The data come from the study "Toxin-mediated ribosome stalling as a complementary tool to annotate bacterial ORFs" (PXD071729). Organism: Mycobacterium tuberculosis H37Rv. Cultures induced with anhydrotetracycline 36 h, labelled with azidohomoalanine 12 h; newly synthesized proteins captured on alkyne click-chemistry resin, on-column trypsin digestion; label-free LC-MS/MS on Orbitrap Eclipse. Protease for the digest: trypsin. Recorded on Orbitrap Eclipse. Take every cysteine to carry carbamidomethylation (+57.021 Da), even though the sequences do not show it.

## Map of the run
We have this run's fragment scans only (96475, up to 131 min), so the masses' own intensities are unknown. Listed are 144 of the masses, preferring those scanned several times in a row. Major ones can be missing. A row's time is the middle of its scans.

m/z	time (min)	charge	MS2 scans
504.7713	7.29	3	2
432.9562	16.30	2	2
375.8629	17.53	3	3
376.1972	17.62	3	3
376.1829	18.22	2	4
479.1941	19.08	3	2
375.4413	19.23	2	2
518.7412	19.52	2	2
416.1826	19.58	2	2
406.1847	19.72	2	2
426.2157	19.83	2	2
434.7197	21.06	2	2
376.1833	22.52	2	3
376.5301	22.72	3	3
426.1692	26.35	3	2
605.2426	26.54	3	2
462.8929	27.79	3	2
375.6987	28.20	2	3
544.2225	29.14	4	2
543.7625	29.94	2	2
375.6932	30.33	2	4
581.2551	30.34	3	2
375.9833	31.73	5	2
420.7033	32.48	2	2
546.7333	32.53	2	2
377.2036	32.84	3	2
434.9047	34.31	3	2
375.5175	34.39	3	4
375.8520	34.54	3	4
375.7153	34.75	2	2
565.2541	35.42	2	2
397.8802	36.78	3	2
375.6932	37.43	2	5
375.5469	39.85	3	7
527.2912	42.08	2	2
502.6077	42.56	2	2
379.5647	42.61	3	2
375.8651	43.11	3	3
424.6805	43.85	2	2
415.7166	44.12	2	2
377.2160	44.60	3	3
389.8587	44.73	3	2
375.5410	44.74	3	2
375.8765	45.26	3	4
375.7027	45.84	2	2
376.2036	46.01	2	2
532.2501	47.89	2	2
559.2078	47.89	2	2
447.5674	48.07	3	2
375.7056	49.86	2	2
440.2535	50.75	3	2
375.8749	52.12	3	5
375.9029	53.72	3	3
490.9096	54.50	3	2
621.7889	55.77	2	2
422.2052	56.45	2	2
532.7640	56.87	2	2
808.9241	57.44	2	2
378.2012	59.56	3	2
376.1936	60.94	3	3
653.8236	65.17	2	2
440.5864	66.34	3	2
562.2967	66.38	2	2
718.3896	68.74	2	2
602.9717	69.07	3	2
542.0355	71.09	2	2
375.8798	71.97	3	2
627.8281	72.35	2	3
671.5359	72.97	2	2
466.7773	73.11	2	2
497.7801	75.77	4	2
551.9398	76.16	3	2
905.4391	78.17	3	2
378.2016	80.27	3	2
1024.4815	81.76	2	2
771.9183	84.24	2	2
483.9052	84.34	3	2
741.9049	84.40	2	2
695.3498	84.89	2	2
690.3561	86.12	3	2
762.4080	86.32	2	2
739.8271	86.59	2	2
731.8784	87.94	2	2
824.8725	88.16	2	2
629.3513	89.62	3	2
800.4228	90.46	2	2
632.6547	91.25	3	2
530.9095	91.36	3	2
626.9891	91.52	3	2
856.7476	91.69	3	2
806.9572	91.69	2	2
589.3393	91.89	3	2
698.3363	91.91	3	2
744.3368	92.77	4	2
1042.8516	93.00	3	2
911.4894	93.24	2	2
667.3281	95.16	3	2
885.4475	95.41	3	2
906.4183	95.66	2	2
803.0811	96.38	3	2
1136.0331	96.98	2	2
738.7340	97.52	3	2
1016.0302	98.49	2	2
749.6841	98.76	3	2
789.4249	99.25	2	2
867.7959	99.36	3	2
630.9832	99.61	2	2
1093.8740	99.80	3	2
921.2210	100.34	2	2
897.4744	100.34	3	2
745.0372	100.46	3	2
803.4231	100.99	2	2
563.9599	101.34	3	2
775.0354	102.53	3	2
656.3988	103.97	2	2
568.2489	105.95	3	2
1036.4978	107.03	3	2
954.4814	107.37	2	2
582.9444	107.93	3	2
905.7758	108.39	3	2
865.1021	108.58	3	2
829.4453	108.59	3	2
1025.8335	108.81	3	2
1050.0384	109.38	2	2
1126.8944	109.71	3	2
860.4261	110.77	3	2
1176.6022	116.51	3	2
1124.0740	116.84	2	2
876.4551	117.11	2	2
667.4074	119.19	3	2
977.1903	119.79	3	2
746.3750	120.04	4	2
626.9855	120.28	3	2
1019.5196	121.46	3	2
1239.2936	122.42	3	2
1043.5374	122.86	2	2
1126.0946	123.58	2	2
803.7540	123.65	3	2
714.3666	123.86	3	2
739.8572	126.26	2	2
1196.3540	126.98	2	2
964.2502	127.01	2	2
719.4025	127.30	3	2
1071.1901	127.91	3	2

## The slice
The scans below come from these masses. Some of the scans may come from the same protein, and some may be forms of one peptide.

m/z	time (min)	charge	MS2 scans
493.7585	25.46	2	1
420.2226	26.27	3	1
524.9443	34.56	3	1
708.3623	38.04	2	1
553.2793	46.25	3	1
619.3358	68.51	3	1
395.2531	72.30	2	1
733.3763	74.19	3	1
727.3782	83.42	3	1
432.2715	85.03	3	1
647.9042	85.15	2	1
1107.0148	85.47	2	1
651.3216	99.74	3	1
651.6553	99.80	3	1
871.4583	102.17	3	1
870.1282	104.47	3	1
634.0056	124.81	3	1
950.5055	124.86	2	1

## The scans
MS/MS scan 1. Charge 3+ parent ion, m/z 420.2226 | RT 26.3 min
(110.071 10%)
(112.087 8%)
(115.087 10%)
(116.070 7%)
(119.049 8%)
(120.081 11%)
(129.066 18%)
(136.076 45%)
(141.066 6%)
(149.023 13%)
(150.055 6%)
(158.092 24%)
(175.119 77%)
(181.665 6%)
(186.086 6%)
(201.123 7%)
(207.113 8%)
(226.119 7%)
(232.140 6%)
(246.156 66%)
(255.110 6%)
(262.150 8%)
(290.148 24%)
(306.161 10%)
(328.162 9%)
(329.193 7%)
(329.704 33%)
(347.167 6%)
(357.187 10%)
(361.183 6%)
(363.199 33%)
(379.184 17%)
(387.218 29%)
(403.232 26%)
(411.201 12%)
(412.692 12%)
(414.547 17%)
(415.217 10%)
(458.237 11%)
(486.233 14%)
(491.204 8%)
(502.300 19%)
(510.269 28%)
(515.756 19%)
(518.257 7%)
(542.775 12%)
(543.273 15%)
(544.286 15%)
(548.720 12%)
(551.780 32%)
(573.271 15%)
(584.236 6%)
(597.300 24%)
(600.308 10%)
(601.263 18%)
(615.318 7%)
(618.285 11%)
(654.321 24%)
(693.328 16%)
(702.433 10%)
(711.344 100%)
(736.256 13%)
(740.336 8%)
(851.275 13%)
Peak labels: Imm-R-NH3 112.09 | y1-NH3 158.09 | y1 175.12 | y2 290.15 | a3 329.19 | y5²⁺ 329.70 | b3 357.19 | b6²⁺ 379.18 | y6²⁺ 387.22 | y3 403.23 | parent-NH3³⁺ 414.55 | a4 458.24 | b4 486.23 | y4 502.30 | b9²⁺ 542.78 | y9-NH3²⁺ 543.27 | y9²⁺ 551.78 | b5-NH3 584.24 | b5 601.26 | b6-NH3 740.34
Putative peptide: RAEEDRVIDR - secure, 99%
Source protein: Transmembrane protein (Rv0029, P71599)
Probable second peptide in the scan: GAGGSFTSR, charge 2, m/z 420.20; its peaks: b2 129.07 | b3 186.09 | y2 262.15 | y3 363.20 | y4 510.27 | y5 597.30 | y6 654.32 | y7 711.34

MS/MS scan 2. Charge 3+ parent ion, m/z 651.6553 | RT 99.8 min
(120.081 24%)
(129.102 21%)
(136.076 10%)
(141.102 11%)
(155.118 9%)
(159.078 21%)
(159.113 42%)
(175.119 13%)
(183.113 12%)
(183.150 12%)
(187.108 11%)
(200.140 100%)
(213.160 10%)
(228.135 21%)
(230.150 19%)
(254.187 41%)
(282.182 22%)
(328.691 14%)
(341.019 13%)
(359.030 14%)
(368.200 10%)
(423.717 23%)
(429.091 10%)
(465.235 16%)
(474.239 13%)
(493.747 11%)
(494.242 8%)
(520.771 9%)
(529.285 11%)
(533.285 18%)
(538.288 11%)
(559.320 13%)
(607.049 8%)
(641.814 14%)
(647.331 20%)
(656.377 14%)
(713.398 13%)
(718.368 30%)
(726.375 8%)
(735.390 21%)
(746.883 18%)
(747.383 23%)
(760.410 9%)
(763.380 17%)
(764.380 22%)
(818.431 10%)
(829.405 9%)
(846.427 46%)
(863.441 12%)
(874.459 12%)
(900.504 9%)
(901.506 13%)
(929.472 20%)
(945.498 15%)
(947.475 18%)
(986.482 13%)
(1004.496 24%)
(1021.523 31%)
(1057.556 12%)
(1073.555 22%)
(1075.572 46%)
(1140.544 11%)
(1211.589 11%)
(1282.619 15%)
Peak labels: Imm-F 120.08 | Imm-Y 136.08 | a2 159.11 | y1 175.12 | b2 187.11 | y10²⁺ 641.81 | y5 726.38 | y12²⁺ 746.88 | y12²⁺+i 747.38 | y6 863.44 | y8 1140.54 | y9 1211.59 | y10 1282.62
Putative peptide: SVTGDPIAANYHFAWFR at M+1 - probable, 95%
Source protein: Transmembrane protein (Rv0029, P71599)

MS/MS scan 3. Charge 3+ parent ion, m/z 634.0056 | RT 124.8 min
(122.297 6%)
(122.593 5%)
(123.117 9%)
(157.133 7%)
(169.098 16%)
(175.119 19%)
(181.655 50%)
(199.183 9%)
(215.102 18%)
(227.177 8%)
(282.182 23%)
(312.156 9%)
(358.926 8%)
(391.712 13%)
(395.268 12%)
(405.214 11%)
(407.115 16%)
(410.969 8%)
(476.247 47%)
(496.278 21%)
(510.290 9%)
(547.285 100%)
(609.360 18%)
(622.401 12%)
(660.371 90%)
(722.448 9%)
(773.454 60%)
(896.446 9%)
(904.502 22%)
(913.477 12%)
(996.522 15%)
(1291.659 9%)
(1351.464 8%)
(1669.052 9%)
Peak labels: internal PA 169.10 | y1 175.12 | internal LL-CO 199.18 | b2 215.10 | internal LL 227.18 | internal PAL 282.18 | b3 312.16 | internal PALL 395.27 | y3 405.21 | y4 476.25 | b5 496.28 | y5 547.29 | b6 609.36 | y6 660.37 | b7 722.45 | y7 773.45 | y8 904.50 | b9 996.52 | y11 1291.66
Putative peptide: VDPALLLNCMLLAATER - secure, 99%
Source protein: Transmembrane protein (Rv0029, P71599)

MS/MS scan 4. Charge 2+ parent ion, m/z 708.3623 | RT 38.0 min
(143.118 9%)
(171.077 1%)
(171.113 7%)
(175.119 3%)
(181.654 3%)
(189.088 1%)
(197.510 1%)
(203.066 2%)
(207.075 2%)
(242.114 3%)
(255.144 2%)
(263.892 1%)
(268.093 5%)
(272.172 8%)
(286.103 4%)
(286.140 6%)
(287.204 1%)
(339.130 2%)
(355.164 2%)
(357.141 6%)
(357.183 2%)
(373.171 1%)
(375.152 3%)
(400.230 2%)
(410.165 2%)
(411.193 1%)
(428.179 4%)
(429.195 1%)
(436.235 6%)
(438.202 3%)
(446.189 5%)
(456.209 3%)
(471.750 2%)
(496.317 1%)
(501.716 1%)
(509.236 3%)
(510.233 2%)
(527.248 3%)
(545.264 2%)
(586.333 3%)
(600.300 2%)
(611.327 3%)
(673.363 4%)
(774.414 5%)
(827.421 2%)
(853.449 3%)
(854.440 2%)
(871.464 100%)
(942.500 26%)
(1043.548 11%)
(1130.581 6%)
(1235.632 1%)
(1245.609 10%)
Peak labels: a2 143.12 | internal ST-H2O 171.08 | b2 171.11 | y1 175.12 | internal ST 189.09 | internal DS 203.07 | y2-NH3 255.14 | y2 272.17 | b3 286.14 | b4-H2O 355.16 | b4 373.17 | internal DSTA 375.15 | y3 400.23 | y8²⁺ 436.24 | b5-H2O 456.21 | y9²⁺ 471.75 | b6-H2O 527.25 | y5 586.33 | internal PTSSVQ 600.30 | y6 673.36 | y7 774.41 | y8-H2O 853.45 | y8-NH3 854.44 | y8 871.46 | y9 942.50 | y10 1043.55 | y11 1130.58 | y12 1245.61
Putative peptide: AVDSTAPTSSVQPR - secure, 99%
Source protein: Transmembrane protein (Rv0029, P71599)

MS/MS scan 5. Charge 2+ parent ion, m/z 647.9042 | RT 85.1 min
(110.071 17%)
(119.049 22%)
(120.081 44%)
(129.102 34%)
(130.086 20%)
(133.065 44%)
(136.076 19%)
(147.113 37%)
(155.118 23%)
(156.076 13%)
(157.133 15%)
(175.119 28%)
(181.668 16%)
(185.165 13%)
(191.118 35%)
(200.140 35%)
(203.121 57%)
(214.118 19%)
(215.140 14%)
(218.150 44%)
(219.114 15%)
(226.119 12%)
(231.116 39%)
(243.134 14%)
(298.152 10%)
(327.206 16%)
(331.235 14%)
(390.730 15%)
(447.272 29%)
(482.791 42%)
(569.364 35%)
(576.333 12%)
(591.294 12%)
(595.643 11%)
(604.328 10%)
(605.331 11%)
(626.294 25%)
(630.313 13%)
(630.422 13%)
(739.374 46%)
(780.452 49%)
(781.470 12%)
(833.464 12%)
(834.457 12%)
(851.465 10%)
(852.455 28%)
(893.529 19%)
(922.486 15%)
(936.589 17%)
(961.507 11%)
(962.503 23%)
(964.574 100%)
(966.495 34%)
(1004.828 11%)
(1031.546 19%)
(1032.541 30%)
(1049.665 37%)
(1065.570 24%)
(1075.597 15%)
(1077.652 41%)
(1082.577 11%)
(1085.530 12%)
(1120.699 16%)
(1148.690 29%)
Peak labels: y1-H2O 129.10 | y1-NH3 130.09 | y1 147.11 | y2-H2O 200.14 | y2 218.15 | internal PGA 226.12 | y3 331.24 | b7²⁺ 390.73 | b8²⁺ 447.27 | b9²⁺ 482.79 | b7 780.45 | b8 893.53 | b9 964.57 | a10 1049.67 | b10 1077.65 | a11 1120.70 | b11 1148.69
Putative peptide: WLRPGAVIAIAK - probable, 90%
Source protein: Possible conserved exported protein (Rv0309, O07236)

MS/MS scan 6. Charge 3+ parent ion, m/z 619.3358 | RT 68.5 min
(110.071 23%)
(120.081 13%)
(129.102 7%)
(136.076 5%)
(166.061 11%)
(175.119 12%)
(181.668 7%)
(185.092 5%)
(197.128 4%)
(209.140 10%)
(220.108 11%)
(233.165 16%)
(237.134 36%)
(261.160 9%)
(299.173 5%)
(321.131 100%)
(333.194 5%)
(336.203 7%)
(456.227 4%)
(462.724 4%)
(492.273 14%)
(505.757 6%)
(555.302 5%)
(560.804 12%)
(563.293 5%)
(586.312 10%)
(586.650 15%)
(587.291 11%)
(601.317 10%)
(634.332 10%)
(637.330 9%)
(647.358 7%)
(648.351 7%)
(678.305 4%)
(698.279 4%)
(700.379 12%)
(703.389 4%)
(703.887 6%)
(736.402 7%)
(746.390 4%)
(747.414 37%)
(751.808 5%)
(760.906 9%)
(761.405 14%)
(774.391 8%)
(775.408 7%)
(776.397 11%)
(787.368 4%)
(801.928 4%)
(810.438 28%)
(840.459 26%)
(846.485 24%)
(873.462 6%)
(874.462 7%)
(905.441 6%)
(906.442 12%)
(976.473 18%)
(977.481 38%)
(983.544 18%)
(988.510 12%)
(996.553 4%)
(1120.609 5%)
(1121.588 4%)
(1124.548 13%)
Peak labels: Imm-H 110.07 | Imm-Y 136.08 | y1 175.12 | a2 209.14 | b2 237.13 | b3 336.20 | y8²⁺ 492.27 | b9²⁺ 505.76 | b10²⁺ 555.30 | y9²⁺ 560.80 | y4 563.29 | y15³⁺ 586.31 | y15³⁺+i 586.65 | y5 634.33 | b12²⁺ 647.36 | y12²⁺ 703.39 | y12²⁺+i 703.89 | b7 736.40 | y6 747.41 | y13²⁺ 760.91 | y13²⁺+i 761.41 | y14-NH3²⁺ 801.93 | y14²⁺ 810.44 | y7 846.49 | b8 873.46 | y8 983.54 | y9 1120.61
Putative peptide: VHVDTALHHVLAQYPR - secure, 99%
Source protein: Transmembrane protein (Rv0029, P71599)

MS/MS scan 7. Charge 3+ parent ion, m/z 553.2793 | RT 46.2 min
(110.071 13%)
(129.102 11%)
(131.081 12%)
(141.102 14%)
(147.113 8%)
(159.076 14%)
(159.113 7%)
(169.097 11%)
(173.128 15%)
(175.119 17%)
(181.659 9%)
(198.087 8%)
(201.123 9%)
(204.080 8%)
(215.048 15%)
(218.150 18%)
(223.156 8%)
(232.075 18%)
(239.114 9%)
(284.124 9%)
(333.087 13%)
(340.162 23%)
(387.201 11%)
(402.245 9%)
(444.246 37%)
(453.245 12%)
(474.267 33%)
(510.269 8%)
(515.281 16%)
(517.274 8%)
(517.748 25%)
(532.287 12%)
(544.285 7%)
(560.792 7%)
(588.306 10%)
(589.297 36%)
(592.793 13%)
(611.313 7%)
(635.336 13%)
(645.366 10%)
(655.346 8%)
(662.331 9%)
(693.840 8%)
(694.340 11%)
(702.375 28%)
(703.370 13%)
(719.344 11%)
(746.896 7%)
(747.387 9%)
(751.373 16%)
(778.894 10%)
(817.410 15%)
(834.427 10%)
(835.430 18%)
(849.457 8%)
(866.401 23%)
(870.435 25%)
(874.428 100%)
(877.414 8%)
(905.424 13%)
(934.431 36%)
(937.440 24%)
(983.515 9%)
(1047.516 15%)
Peak labels: Imm-H 110.07 | y1-H2O 129.10 | a2 131.08 | y1 147.11 | b2 159.08 | y2-NH3 201.12 | y2 218.15 | internal TTH 340.16 | y4 444.25 | internal ITTH 453.25 | y5 515.28 | y12-CH4SO²⁺ 560.79 | y12²⁺ 592.79 | b6 611.31 | y7-CH4SO 655.35 | y6 662.33 | y14²⁺ 693.84 | y14²⁺+i 694.34 | y7 719.34 | y16-CH4SO²⁺ 746.90 | y16²⁺ 778.89 | y10-CH4SO 870.44 | y9 877.41 | y10 934.43 | y11-CH4SO 983.52 | y11 1047.52
Putative peptide: TGITTHIGSAGM[Oxidation]APEAK - secure, 99%
Source protein: Possible conserved exported protein (Rv0309, O07236)
Probable second peptide in the scan: APADYADLNR, charge 2, m/z 553.27; its peaks: b2 169.10 | y1 175.12 | y3 402.25 | y4 517.27 | y6 751.37 | y7 866.40 | y8 937.44

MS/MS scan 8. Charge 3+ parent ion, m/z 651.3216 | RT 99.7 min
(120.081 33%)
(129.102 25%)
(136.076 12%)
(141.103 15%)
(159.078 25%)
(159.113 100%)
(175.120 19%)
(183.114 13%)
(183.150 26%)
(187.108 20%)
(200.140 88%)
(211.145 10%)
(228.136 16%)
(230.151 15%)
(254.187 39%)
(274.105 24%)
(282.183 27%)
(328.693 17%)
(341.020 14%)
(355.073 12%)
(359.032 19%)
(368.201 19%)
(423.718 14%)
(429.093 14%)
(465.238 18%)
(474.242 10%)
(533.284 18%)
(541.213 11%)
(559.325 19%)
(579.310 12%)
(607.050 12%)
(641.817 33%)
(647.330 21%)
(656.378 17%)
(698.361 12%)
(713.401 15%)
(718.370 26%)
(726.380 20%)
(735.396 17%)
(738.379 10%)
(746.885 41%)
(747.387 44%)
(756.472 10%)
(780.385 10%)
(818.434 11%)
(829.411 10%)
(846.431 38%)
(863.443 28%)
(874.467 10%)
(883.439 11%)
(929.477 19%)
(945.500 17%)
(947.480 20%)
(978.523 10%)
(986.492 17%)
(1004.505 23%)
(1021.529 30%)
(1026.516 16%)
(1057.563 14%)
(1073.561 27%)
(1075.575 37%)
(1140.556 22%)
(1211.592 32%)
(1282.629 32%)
Peak labels: Imm-F 120.08 | Imm-Y 136.08 | a2 159.11 | y1 175.12 | b2 187.11 | internal TGD 274.11 | internal PIA 282.18 | y6-NH3²⁺ 423.72 | y4 579.31 | y10²⁺ 641.82 | y11²⁺ 698.36 | y5 726.38 | y12-NH3²⁺ 738.38 | y12²⁺ 746.89 | y12²⁺+i 747.39 | y6 863.44 | y15²⁺ 883.44 | y7 1026.52 | y8 1140.56 | y9 1211.59 | y10 1282.63
Putative peptide: SVTGDPIAANYHFAWFR - secure, 99%
Source protein: Transmembrane protein (Rv0029, P71599)

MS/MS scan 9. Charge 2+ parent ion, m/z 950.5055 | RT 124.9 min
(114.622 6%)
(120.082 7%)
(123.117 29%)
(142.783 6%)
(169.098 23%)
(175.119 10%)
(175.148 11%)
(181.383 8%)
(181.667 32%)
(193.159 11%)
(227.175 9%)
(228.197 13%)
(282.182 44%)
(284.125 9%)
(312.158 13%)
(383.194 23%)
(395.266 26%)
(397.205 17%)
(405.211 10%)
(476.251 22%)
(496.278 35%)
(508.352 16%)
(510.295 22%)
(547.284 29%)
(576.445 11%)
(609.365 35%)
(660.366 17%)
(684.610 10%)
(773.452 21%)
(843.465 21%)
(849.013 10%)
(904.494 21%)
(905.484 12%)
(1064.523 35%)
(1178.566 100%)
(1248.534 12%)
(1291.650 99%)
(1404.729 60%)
Same neutral mass as scan 3, in a different charge state and at about the same time. Recurring here: scan 3's y1, y3, y4, y5, y6, y7, y8 and y11.
Peak labels: internal PA 169.10 | y1 175.12 | internal LL 227.18 | internal PAL 282.18 | internal DPA 284.13 | b3 312.16 | b4 383.19 | internal PALL 395.27 | y3 405.21 | y4 476.25 | b5 496.28 | internal PALLL 508.35 | y5 547.28 | b6 609.37 | y6 660.37 | y7 773.45 | y15²⁺ 843.47 | y8 904.49 | y9 1064.52 | y10 1178.57 | y11 1291.65 | y12 1404.73
Putative peptide: VDPALLLNCMLLAATER - secure, 99%
Source protein: Transmembrane protein (Rv0029, P71599)

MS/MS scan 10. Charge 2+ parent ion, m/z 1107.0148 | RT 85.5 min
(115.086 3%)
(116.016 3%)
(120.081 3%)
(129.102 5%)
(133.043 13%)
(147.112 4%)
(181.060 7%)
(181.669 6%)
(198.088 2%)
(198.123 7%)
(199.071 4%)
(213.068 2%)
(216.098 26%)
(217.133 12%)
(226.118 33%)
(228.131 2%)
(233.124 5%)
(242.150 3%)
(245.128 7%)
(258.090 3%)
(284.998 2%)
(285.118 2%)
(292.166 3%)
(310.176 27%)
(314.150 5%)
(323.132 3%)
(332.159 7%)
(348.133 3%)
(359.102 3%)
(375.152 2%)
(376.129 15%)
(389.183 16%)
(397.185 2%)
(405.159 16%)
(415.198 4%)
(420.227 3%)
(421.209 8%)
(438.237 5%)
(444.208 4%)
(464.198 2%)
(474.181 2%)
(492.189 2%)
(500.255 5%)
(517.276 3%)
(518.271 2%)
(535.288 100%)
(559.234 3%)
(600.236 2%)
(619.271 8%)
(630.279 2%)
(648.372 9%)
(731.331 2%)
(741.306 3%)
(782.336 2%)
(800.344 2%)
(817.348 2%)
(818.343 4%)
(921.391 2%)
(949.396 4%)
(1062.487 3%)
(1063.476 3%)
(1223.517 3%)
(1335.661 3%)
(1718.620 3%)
Peak labels: Imm-F 120.08 | y1-H2O 129.10 | Imm-C(cam) 133.04 | y1 147.11 | b2-H2O 198.09 | internal PQ-CO 198.12 | b2-NH3 199.07 | b2 216.10 | internal PF-CO 217.13 | internal PQ 226.12 | internal LQ 242.15 | internal PF 245.13 | internal CP 258.09 | y2-H2O 292.17 | y2 310.18 | internal PFS-H2O 314.15 | internal PFS 332.16 | a3 348.13 | b3-NH3 359.10 | internal STAD 375.15 | b3 376.13 | internal PQY 389.18 | internal CPF 405.16 | y3-H2O 420.23 | y3-NH3 421.21 | y3 438.24 | internal SENL 444.21 | internal CPFS 492.19 | y4-H2O 517.28 | y4 535.29 | internal PFSTAD 619.27 | y5 648.37
Putative peptide: SQCPFSTADSENLQIPQYK - probable, 90%
Source protein: Possible conserved exported protein (Rv0309, O07236)

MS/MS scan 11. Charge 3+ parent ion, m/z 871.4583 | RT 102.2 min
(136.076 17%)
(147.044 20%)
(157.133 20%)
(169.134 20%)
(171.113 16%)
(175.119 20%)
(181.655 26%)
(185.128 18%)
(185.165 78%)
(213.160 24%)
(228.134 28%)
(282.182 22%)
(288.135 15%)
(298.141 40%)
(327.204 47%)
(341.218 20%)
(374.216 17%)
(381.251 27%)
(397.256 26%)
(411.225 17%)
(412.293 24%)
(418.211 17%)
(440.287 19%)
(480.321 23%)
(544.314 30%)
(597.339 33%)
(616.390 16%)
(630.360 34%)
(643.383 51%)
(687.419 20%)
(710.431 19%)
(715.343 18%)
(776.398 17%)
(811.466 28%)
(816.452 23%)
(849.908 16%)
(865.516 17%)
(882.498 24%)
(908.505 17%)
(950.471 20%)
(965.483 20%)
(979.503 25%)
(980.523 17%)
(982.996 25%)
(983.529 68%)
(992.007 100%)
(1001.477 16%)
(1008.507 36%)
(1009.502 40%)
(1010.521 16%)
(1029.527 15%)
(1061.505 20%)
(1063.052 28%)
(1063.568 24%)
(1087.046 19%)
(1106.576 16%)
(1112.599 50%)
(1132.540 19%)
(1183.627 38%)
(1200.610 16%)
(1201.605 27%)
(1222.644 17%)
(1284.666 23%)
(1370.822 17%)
Peak labels: a2 185.17 | b2 213.16 | internal IGG 228.13 | internal PAE 298.14 | b4 327.20 | internal IGGL 341.22 | y3 397.26 | internal PAEL 411.23 | a5 412.29 | internal GGLW[Trp->Kynurenin] 418.21 | b5 440.29 | y5 597.34 | b6 630.36 | y6 710.43 | y7 811.47 | y8 882.50 | y19-H2O²⁺ 983.00 | y19²⁺ 992.01 | y20²⁺ 1087.05 | y10 1112.60 | y11 1183.63 | y23²⁺ 1200.61 | y12 1284.67
Putative peptide: VIGGLW[Trp->Kynurenin]PAELSSNTAETATLAEHLK - probable, 90%
Source protein: Transmembrane protein (Rv0029, P71599)

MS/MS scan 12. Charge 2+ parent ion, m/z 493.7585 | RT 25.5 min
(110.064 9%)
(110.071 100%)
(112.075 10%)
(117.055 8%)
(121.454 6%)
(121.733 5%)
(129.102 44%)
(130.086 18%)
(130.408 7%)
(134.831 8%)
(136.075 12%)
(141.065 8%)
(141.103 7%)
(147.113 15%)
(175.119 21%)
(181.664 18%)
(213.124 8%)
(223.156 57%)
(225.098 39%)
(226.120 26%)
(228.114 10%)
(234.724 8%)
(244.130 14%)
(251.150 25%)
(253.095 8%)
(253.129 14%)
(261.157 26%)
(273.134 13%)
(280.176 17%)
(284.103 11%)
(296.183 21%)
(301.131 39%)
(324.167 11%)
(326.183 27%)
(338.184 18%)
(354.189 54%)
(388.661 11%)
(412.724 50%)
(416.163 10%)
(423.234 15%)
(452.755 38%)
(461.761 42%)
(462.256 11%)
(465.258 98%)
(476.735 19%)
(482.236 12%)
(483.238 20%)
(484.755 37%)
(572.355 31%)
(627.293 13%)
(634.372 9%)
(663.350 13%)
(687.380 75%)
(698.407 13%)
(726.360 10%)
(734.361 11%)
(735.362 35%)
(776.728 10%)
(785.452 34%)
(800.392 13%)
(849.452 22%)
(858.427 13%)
Peak labels: Imm-H 110.07 | y1-H2O 129.10 | y1-NH3 130.09 | y1 147.11 | b2 225.10 | y2-NH3 244.13 | y2 261.16 | b3 324.17 | b4 423.23 | parent-CH4SO²⁺ 461.76 | parent-H2O²⁺ 484.76 | b6 627.29 | y6 663.35 | b7 726.36 | y8-CH4SO 785.45 | y8 849.45
Putative peptide: HSVVM[Oxidation]GVNK - secure, 99%
Source protein: Possible conserved exported protein (Rv0309, O07236)

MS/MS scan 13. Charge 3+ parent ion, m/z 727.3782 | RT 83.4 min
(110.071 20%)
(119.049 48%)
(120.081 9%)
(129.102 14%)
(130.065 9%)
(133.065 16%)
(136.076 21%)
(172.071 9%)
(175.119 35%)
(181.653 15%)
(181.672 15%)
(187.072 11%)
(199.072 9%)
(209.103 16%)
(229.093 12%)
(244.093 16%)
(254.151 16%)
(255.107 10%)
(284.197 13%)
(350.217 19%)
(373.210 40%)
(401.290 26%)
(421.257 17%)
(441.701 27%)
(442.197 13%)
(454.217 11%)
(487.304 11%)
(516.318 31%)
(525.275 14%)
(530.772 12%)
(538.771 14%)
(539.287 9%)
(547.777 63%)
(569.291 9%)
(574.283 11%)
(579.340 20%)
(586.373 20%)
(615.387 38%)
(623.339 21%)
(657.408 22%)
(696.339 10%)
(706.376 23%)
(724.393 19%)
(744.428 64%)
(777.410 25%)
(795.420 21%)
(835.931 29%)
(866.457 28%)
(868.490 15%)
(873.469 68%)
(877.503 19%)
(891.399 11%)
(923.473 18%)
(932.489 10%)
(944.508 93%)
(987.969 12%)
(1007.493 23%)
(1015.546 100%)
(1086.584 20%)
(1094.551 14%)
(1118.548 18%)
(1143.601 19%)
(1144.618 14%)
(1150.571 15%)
Peak labels: Imm-H 110.07 | internal GN 172.07 | y1 175.12 | internal HA 209.10 | internal GNG 229.09 | b3 350.22 | y3 401.29 | b4 421.26 | y4 516.32 | b12-H2O²⁺ 538.77 | b12²⁺ 547.78 | b13-H2O²⁺ 574.28 | y5 615.39 | b6 623.34 | b7-H2O 706.38 | b7 724.39 | y6 744.43 | b8-H2O 777.41 | b8 795.42 | b9 866.46 | y7 873.47 | b10 923.47 | y8 944.51 | y9 1015.55 | y10 1086.58 | b12 1094.55 | y11 1143.60
Putative peptide: IVHAMATAAGNGAAAEEVDLLR - secure, 99%
Source protein: Transmembrane protein (Rv0029, P71599)

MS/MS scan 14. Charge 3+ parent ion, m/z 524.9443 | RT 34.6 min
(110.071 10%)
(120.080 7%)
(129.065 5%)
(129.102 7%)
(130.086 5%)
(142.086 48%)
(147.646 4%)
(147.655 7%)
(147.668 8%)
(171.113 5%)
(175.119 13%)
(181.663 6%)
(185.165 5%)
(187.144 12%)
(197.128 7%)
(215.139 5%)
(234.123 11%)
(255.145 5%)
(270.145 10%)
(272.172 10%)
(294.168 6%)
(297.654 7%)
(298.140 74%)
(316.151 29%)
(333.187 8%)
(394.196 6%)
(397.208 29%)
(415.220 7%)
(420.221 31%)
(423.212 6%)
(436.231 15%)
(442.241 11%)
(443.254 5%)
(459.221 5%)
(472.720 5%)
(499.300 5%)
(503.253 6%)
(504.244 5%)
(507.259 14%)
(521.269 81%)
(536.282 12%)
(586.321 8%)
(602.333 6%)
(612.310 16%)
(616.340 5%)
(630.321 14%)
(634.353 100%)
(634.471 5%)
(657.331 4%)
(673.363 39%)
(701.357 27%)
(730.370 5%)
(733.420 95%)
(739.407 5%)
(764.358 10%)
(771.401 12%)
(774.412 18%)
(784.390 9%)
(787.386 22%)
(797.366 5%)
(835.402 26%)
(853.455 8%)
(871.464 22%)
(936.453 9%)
Peak labels: y1 175.12 | y2-NH3 255.15 | internal TAP 270.15 | y2 272.17 | y8²⁺ 436.23 | b4 442.24 | y4 499.30 | b6-H2O 612.31 | b6 630.32 | y6 673.36 | b7 701.36 | y7 774.41 | y8-H2O 853.46 | y8 871.46
Putative peptide: RAVDSTAPTSSVQPR at M+1 - secure, 99%
Source protein: Transmembrane protein (Rv0029, P71599)

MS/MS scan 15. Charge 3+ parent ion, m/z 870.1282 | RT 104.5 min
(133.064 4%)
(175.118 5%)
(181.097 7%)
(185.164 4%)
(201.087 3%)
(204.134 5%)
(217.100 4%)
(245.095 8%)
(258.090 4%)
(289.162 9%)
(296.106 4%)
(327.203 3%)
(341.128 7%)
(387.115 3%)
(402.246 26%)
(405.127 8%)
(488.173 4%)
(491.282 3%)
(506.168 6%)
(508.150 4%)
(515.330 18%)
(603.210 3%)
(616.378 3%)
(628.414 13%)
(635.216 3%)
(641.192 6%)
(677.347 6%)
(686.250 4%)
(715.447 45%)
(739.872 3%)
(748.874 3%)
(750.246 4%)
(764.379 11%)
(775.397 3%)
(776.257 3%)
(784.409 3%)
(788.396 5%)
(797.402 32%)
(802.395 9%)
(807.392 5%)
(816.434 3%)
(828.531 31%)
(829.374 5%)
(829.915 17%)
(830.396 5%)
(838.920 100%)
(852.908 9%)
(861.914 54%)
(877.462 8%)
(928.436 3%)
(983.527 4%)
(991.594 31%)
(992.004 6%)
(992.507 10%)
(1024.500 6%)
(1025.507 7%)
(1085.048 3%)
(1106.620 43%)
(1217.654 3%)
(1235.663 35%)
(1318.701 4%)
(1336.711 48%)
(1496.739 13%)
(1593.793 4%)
Compared with scan 11, this peptide measures about 3.99 Da lighter. Recurring here: that scan's b4 and y19²⁺. Shifted by that mass, divided by the ion's charge: that scan's y20²⁺ to 1085.05.
Peak labels: a2 185.16 | b4 327.20 | y19²⁺ 992.00 | y19²⁺+i 992.51 | y20²⁺ 1085.05
Putative peptide: VIGGLWPAELSSNTAETATLAEHLK - uncertain, 60%; or other - uncertain, 40%
Source protein: Transmembrane protein (Rv0029, P71599), if the peptide is right
Probable second peptide in the scan: M[Oxidation]PCTEDYLSLILNR, charge 2, m/z 870.92; its peaks: y1 175.12 | b2 245.10 | y2 289.16 | y3 402.25 | b3 405.13 | y4 515.33 | y5 628.41 | b5 635.22 | y6 715.45 | b6 750.25 | y7 828.53 | y8 991.59 | y9 1106.62 | y10 1235.66 | y11 1336.71 | y12 1496.74 | y13 1593.79

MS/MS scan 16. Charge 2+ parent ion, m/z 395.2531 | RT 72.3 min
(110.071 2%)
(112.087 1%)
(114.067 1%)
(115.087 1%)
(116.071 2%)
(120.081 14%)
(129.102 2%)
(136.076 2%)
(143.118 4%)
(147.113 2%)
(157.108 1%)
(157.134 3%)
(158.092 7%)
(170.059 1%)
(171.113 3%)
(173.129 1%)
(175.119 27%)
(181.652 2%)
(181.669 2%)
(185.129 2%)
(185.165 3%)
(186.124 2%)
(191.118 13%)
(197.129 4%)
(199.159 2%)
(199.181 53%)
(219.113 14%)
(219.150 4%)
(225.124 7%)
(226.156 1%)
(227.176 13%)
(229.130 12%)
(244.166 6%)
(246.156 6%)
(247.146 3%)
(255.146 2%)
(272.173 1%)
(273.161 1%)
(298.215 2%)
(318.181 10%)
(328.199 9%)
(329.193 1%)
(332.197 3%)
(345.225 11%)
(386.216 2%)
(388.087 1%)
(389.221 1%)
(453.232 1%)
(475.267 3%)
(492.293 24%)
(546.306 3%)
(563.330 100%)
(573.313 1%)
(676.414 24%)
Peak labels: Imm-R-NH3 112.09 | Imm-F 120.08 | internal VA-CO 143.12 | y1-H2O 157.11 | internal LA-CO 157.13 | y1-NH3 158.09 | internal VA 171.11 | y1 175.12 | internal LA 185.13 | internal AF-CO 191.12 | a2 199.18 | internal AF 219.11 | internal FV-CO 219.15 | b2 227.18 | y2-NH3 229.13 | y2 246.16 | internal FV 247.15 | b3 298.22 | internal AFV 318.18 | y3-NH3 328.20 | internal LAF 332.20 | y3 345.23 | internal AFVA 389.22 | y4-NH3 475.27 | y4 492.29 | y5-NH3 546.31 | y5 563.33 | y6 676.41
Putative peptide: LLAFVAR - secure, 99%
Source protein: Transmembrane protein (Rv0029, P71599)

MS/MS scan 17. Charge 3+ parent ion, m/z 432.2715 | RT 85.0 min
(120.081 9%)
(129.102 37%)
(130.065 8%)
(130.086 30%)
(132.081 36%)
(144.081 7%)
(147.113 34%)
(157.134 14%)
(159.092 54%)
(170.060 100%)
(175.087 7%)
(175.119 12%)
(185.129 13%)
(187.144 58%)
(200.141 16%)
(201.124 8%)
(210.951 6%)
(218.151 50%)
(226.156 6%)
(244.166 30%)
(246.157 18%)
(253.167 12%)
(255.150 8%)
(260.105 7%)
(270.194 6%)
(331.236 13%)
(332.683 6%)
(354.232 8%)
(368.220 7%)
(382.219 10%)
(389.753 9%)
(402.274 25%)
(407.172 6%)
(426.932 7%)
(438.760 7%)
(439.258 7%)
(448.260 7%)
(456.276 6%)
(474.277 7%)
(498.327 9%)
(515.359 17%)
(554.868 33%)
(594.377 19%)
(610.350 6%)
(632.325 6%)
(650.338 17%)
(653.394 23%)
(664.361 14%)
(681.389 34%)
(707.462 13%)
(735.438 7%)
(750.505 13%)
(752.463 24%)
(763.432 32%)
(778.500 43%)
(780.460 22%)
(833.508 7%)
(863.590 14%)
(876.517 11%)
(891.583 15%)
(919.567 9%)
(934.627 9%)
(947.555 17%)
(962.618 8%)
The same neutral mass as scan 5, at another charge and at about the same time. Shared peaks include scan 5's b7, y1, y2 and y3.
Peak labels: y1-H2O 129.10 | y1-NH3 130.09 | y1 147.11 | Imm-W 159.09 | y2-H2O 200.14 | y2-NH3 201.12 | y2 218.15 | y3 331.24 | b6-NH3²⁺ 332.68 | b7-NH3²⁺ 382.22 | y4 402.27 | b8-NH3²⁺ 438.76 | b8-NH3²⁺+i 439.26 | b3 456.28 | b9-NH3²⁺ 474.28 | y10²⁺ 498.33 | y5 515.36 | y11²⁺ 554.87 | b5 610.35 | a6 653.39 | b6-NH3 664.36 | b6 681.39 | a7 752.46 | b7-NH3 763.43 | b7 780.46 | b8-NH3 876.52 | b9-NH3 947.56
Putative peptide: WLRPGAVIAIAK - secure, 99%
Source protein: Possible conserved exported protein (Rv0309, O07236)

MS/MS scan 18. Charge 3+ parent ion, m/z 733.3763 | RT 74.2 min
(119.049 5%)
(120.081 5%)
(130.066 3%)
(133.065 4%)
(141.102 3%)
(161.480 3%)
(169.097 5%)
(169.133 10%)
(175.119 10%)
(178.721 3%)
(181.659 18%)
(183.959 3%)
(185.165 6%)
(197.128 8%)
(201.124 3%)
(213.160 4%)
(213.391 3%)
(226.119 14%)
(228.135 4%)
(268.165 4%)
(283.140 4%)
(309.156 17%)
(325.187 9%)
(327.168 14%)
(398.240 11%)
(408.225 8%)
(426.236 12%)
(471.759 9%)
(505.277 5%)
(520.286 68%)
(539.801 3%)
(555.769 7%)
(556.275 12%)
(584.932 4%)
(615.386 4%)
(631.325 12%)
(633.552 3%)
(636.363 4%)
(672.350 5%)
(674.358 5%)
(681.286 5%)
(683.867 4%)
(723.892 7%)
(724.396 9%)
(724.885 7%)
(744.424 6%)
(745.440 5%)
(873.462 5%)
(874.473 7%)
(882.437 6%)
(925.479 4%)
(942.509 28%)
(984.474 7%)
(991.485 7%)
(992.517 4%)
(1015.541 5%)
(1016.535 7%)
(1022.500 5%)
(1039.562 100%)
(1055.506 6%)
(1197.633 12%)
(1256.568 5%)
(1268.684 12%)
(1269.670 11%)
Peak labels: y1 175.12 | a2 185.17 | b2 213.16 | b12²⁺ 555.77 | b12²⁺+i 556.28 | y5 615.39 | y6 744.42 | y7 873.46 | y7+i 874.47 | b9 882.44 | y9 1015.54
Putative peptide: IVHAM[Oxidation]ATAAGNGAAAEEVDLLR at M+2 - probable, 90%
Source protein: Transmembrane protein (Rv0029, P71599)

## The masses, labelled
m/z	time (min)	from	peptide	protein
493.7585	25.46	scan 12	HSVVM[Oxidation]GVNK	Possible conserved exported protein (O07236)
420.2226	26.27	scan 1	RAEEDRVIDR	Transmembrane protein (P71599)
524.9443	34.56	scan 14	RAVDSTAPTSSVQPR at M+1	Transmembrane protein (P71599)
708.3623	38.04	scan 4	AVDSTAPTSSVQPR	Transmembrane protein (P71599)
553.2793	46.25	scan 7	TGITTHIGSAGM[Oxidation]APEAK	Possible conserved exported protein (O07236)
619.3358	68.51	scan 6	VHVDTALHHVLAQYPR	Transmembrane protein (P71599)
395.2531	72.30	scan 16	LLAFVAR	Transmembrane protein (P71599)
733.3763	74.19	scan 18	IVHAM[Oxidation]ATAAGNGAAAEEVDLLR at M+2	Transmembrane protein (P71599)
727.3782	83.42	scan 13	IVHAMATAAGNGAAAEEVDLLR	Transmembrane protein (P71599)
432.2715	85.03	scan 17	WLRPGAVIAIAK	Possible conserved exported protein (O07236)
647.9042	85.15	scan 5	WLRPGAVIAIAK	Possible conserved exported protein (O07236)
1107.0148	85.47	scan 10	SQCPFSTADSENLQIPQYK	Possible conserved exported protein (O07236)
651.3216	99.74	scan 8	SVTGDPIAANYHFAWFR	Transmembrane protein (P71599)
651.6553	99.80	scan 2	SVTGDPIAANYHFAWFR at M+1	Transmembrane protein (P71599)
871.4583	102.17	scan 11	VIGGLW[Trp->Kynurenin]PAELSSNTAETATLAEHLK	Transmembrane protein (P71599)
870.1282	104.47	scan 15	VIGGLWPAELSSNTAETATLAEHLK (uncertain)	Transmembrane protein (P71599), if the peptide is right
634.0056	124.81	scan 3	VDPALLLNCMLLAATER	Transmembrane protein (P71599)
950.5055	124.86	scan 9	VDPALLLNCMLLAATER	Transmembrane protein (P71599)

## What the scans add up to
- Scans 1, 2, 3, 4, 6, 8, 9, 11, 13, 14, 16 and 18: 9 peptides of Transmembrane protein (Rv0029, P71599). These scans cover residues 36-60, 88-97, 172-178, 249-263 and 288-359 of its 365 residues. Scan 15 may belong here too.
- Scans 5, 7, 10, 12 and 17: 4 peptides of Possible conserved exported protein (Rv0309, O07236). These scans cover residues 71-87, 143-170 and 207-218 of its 218 residues.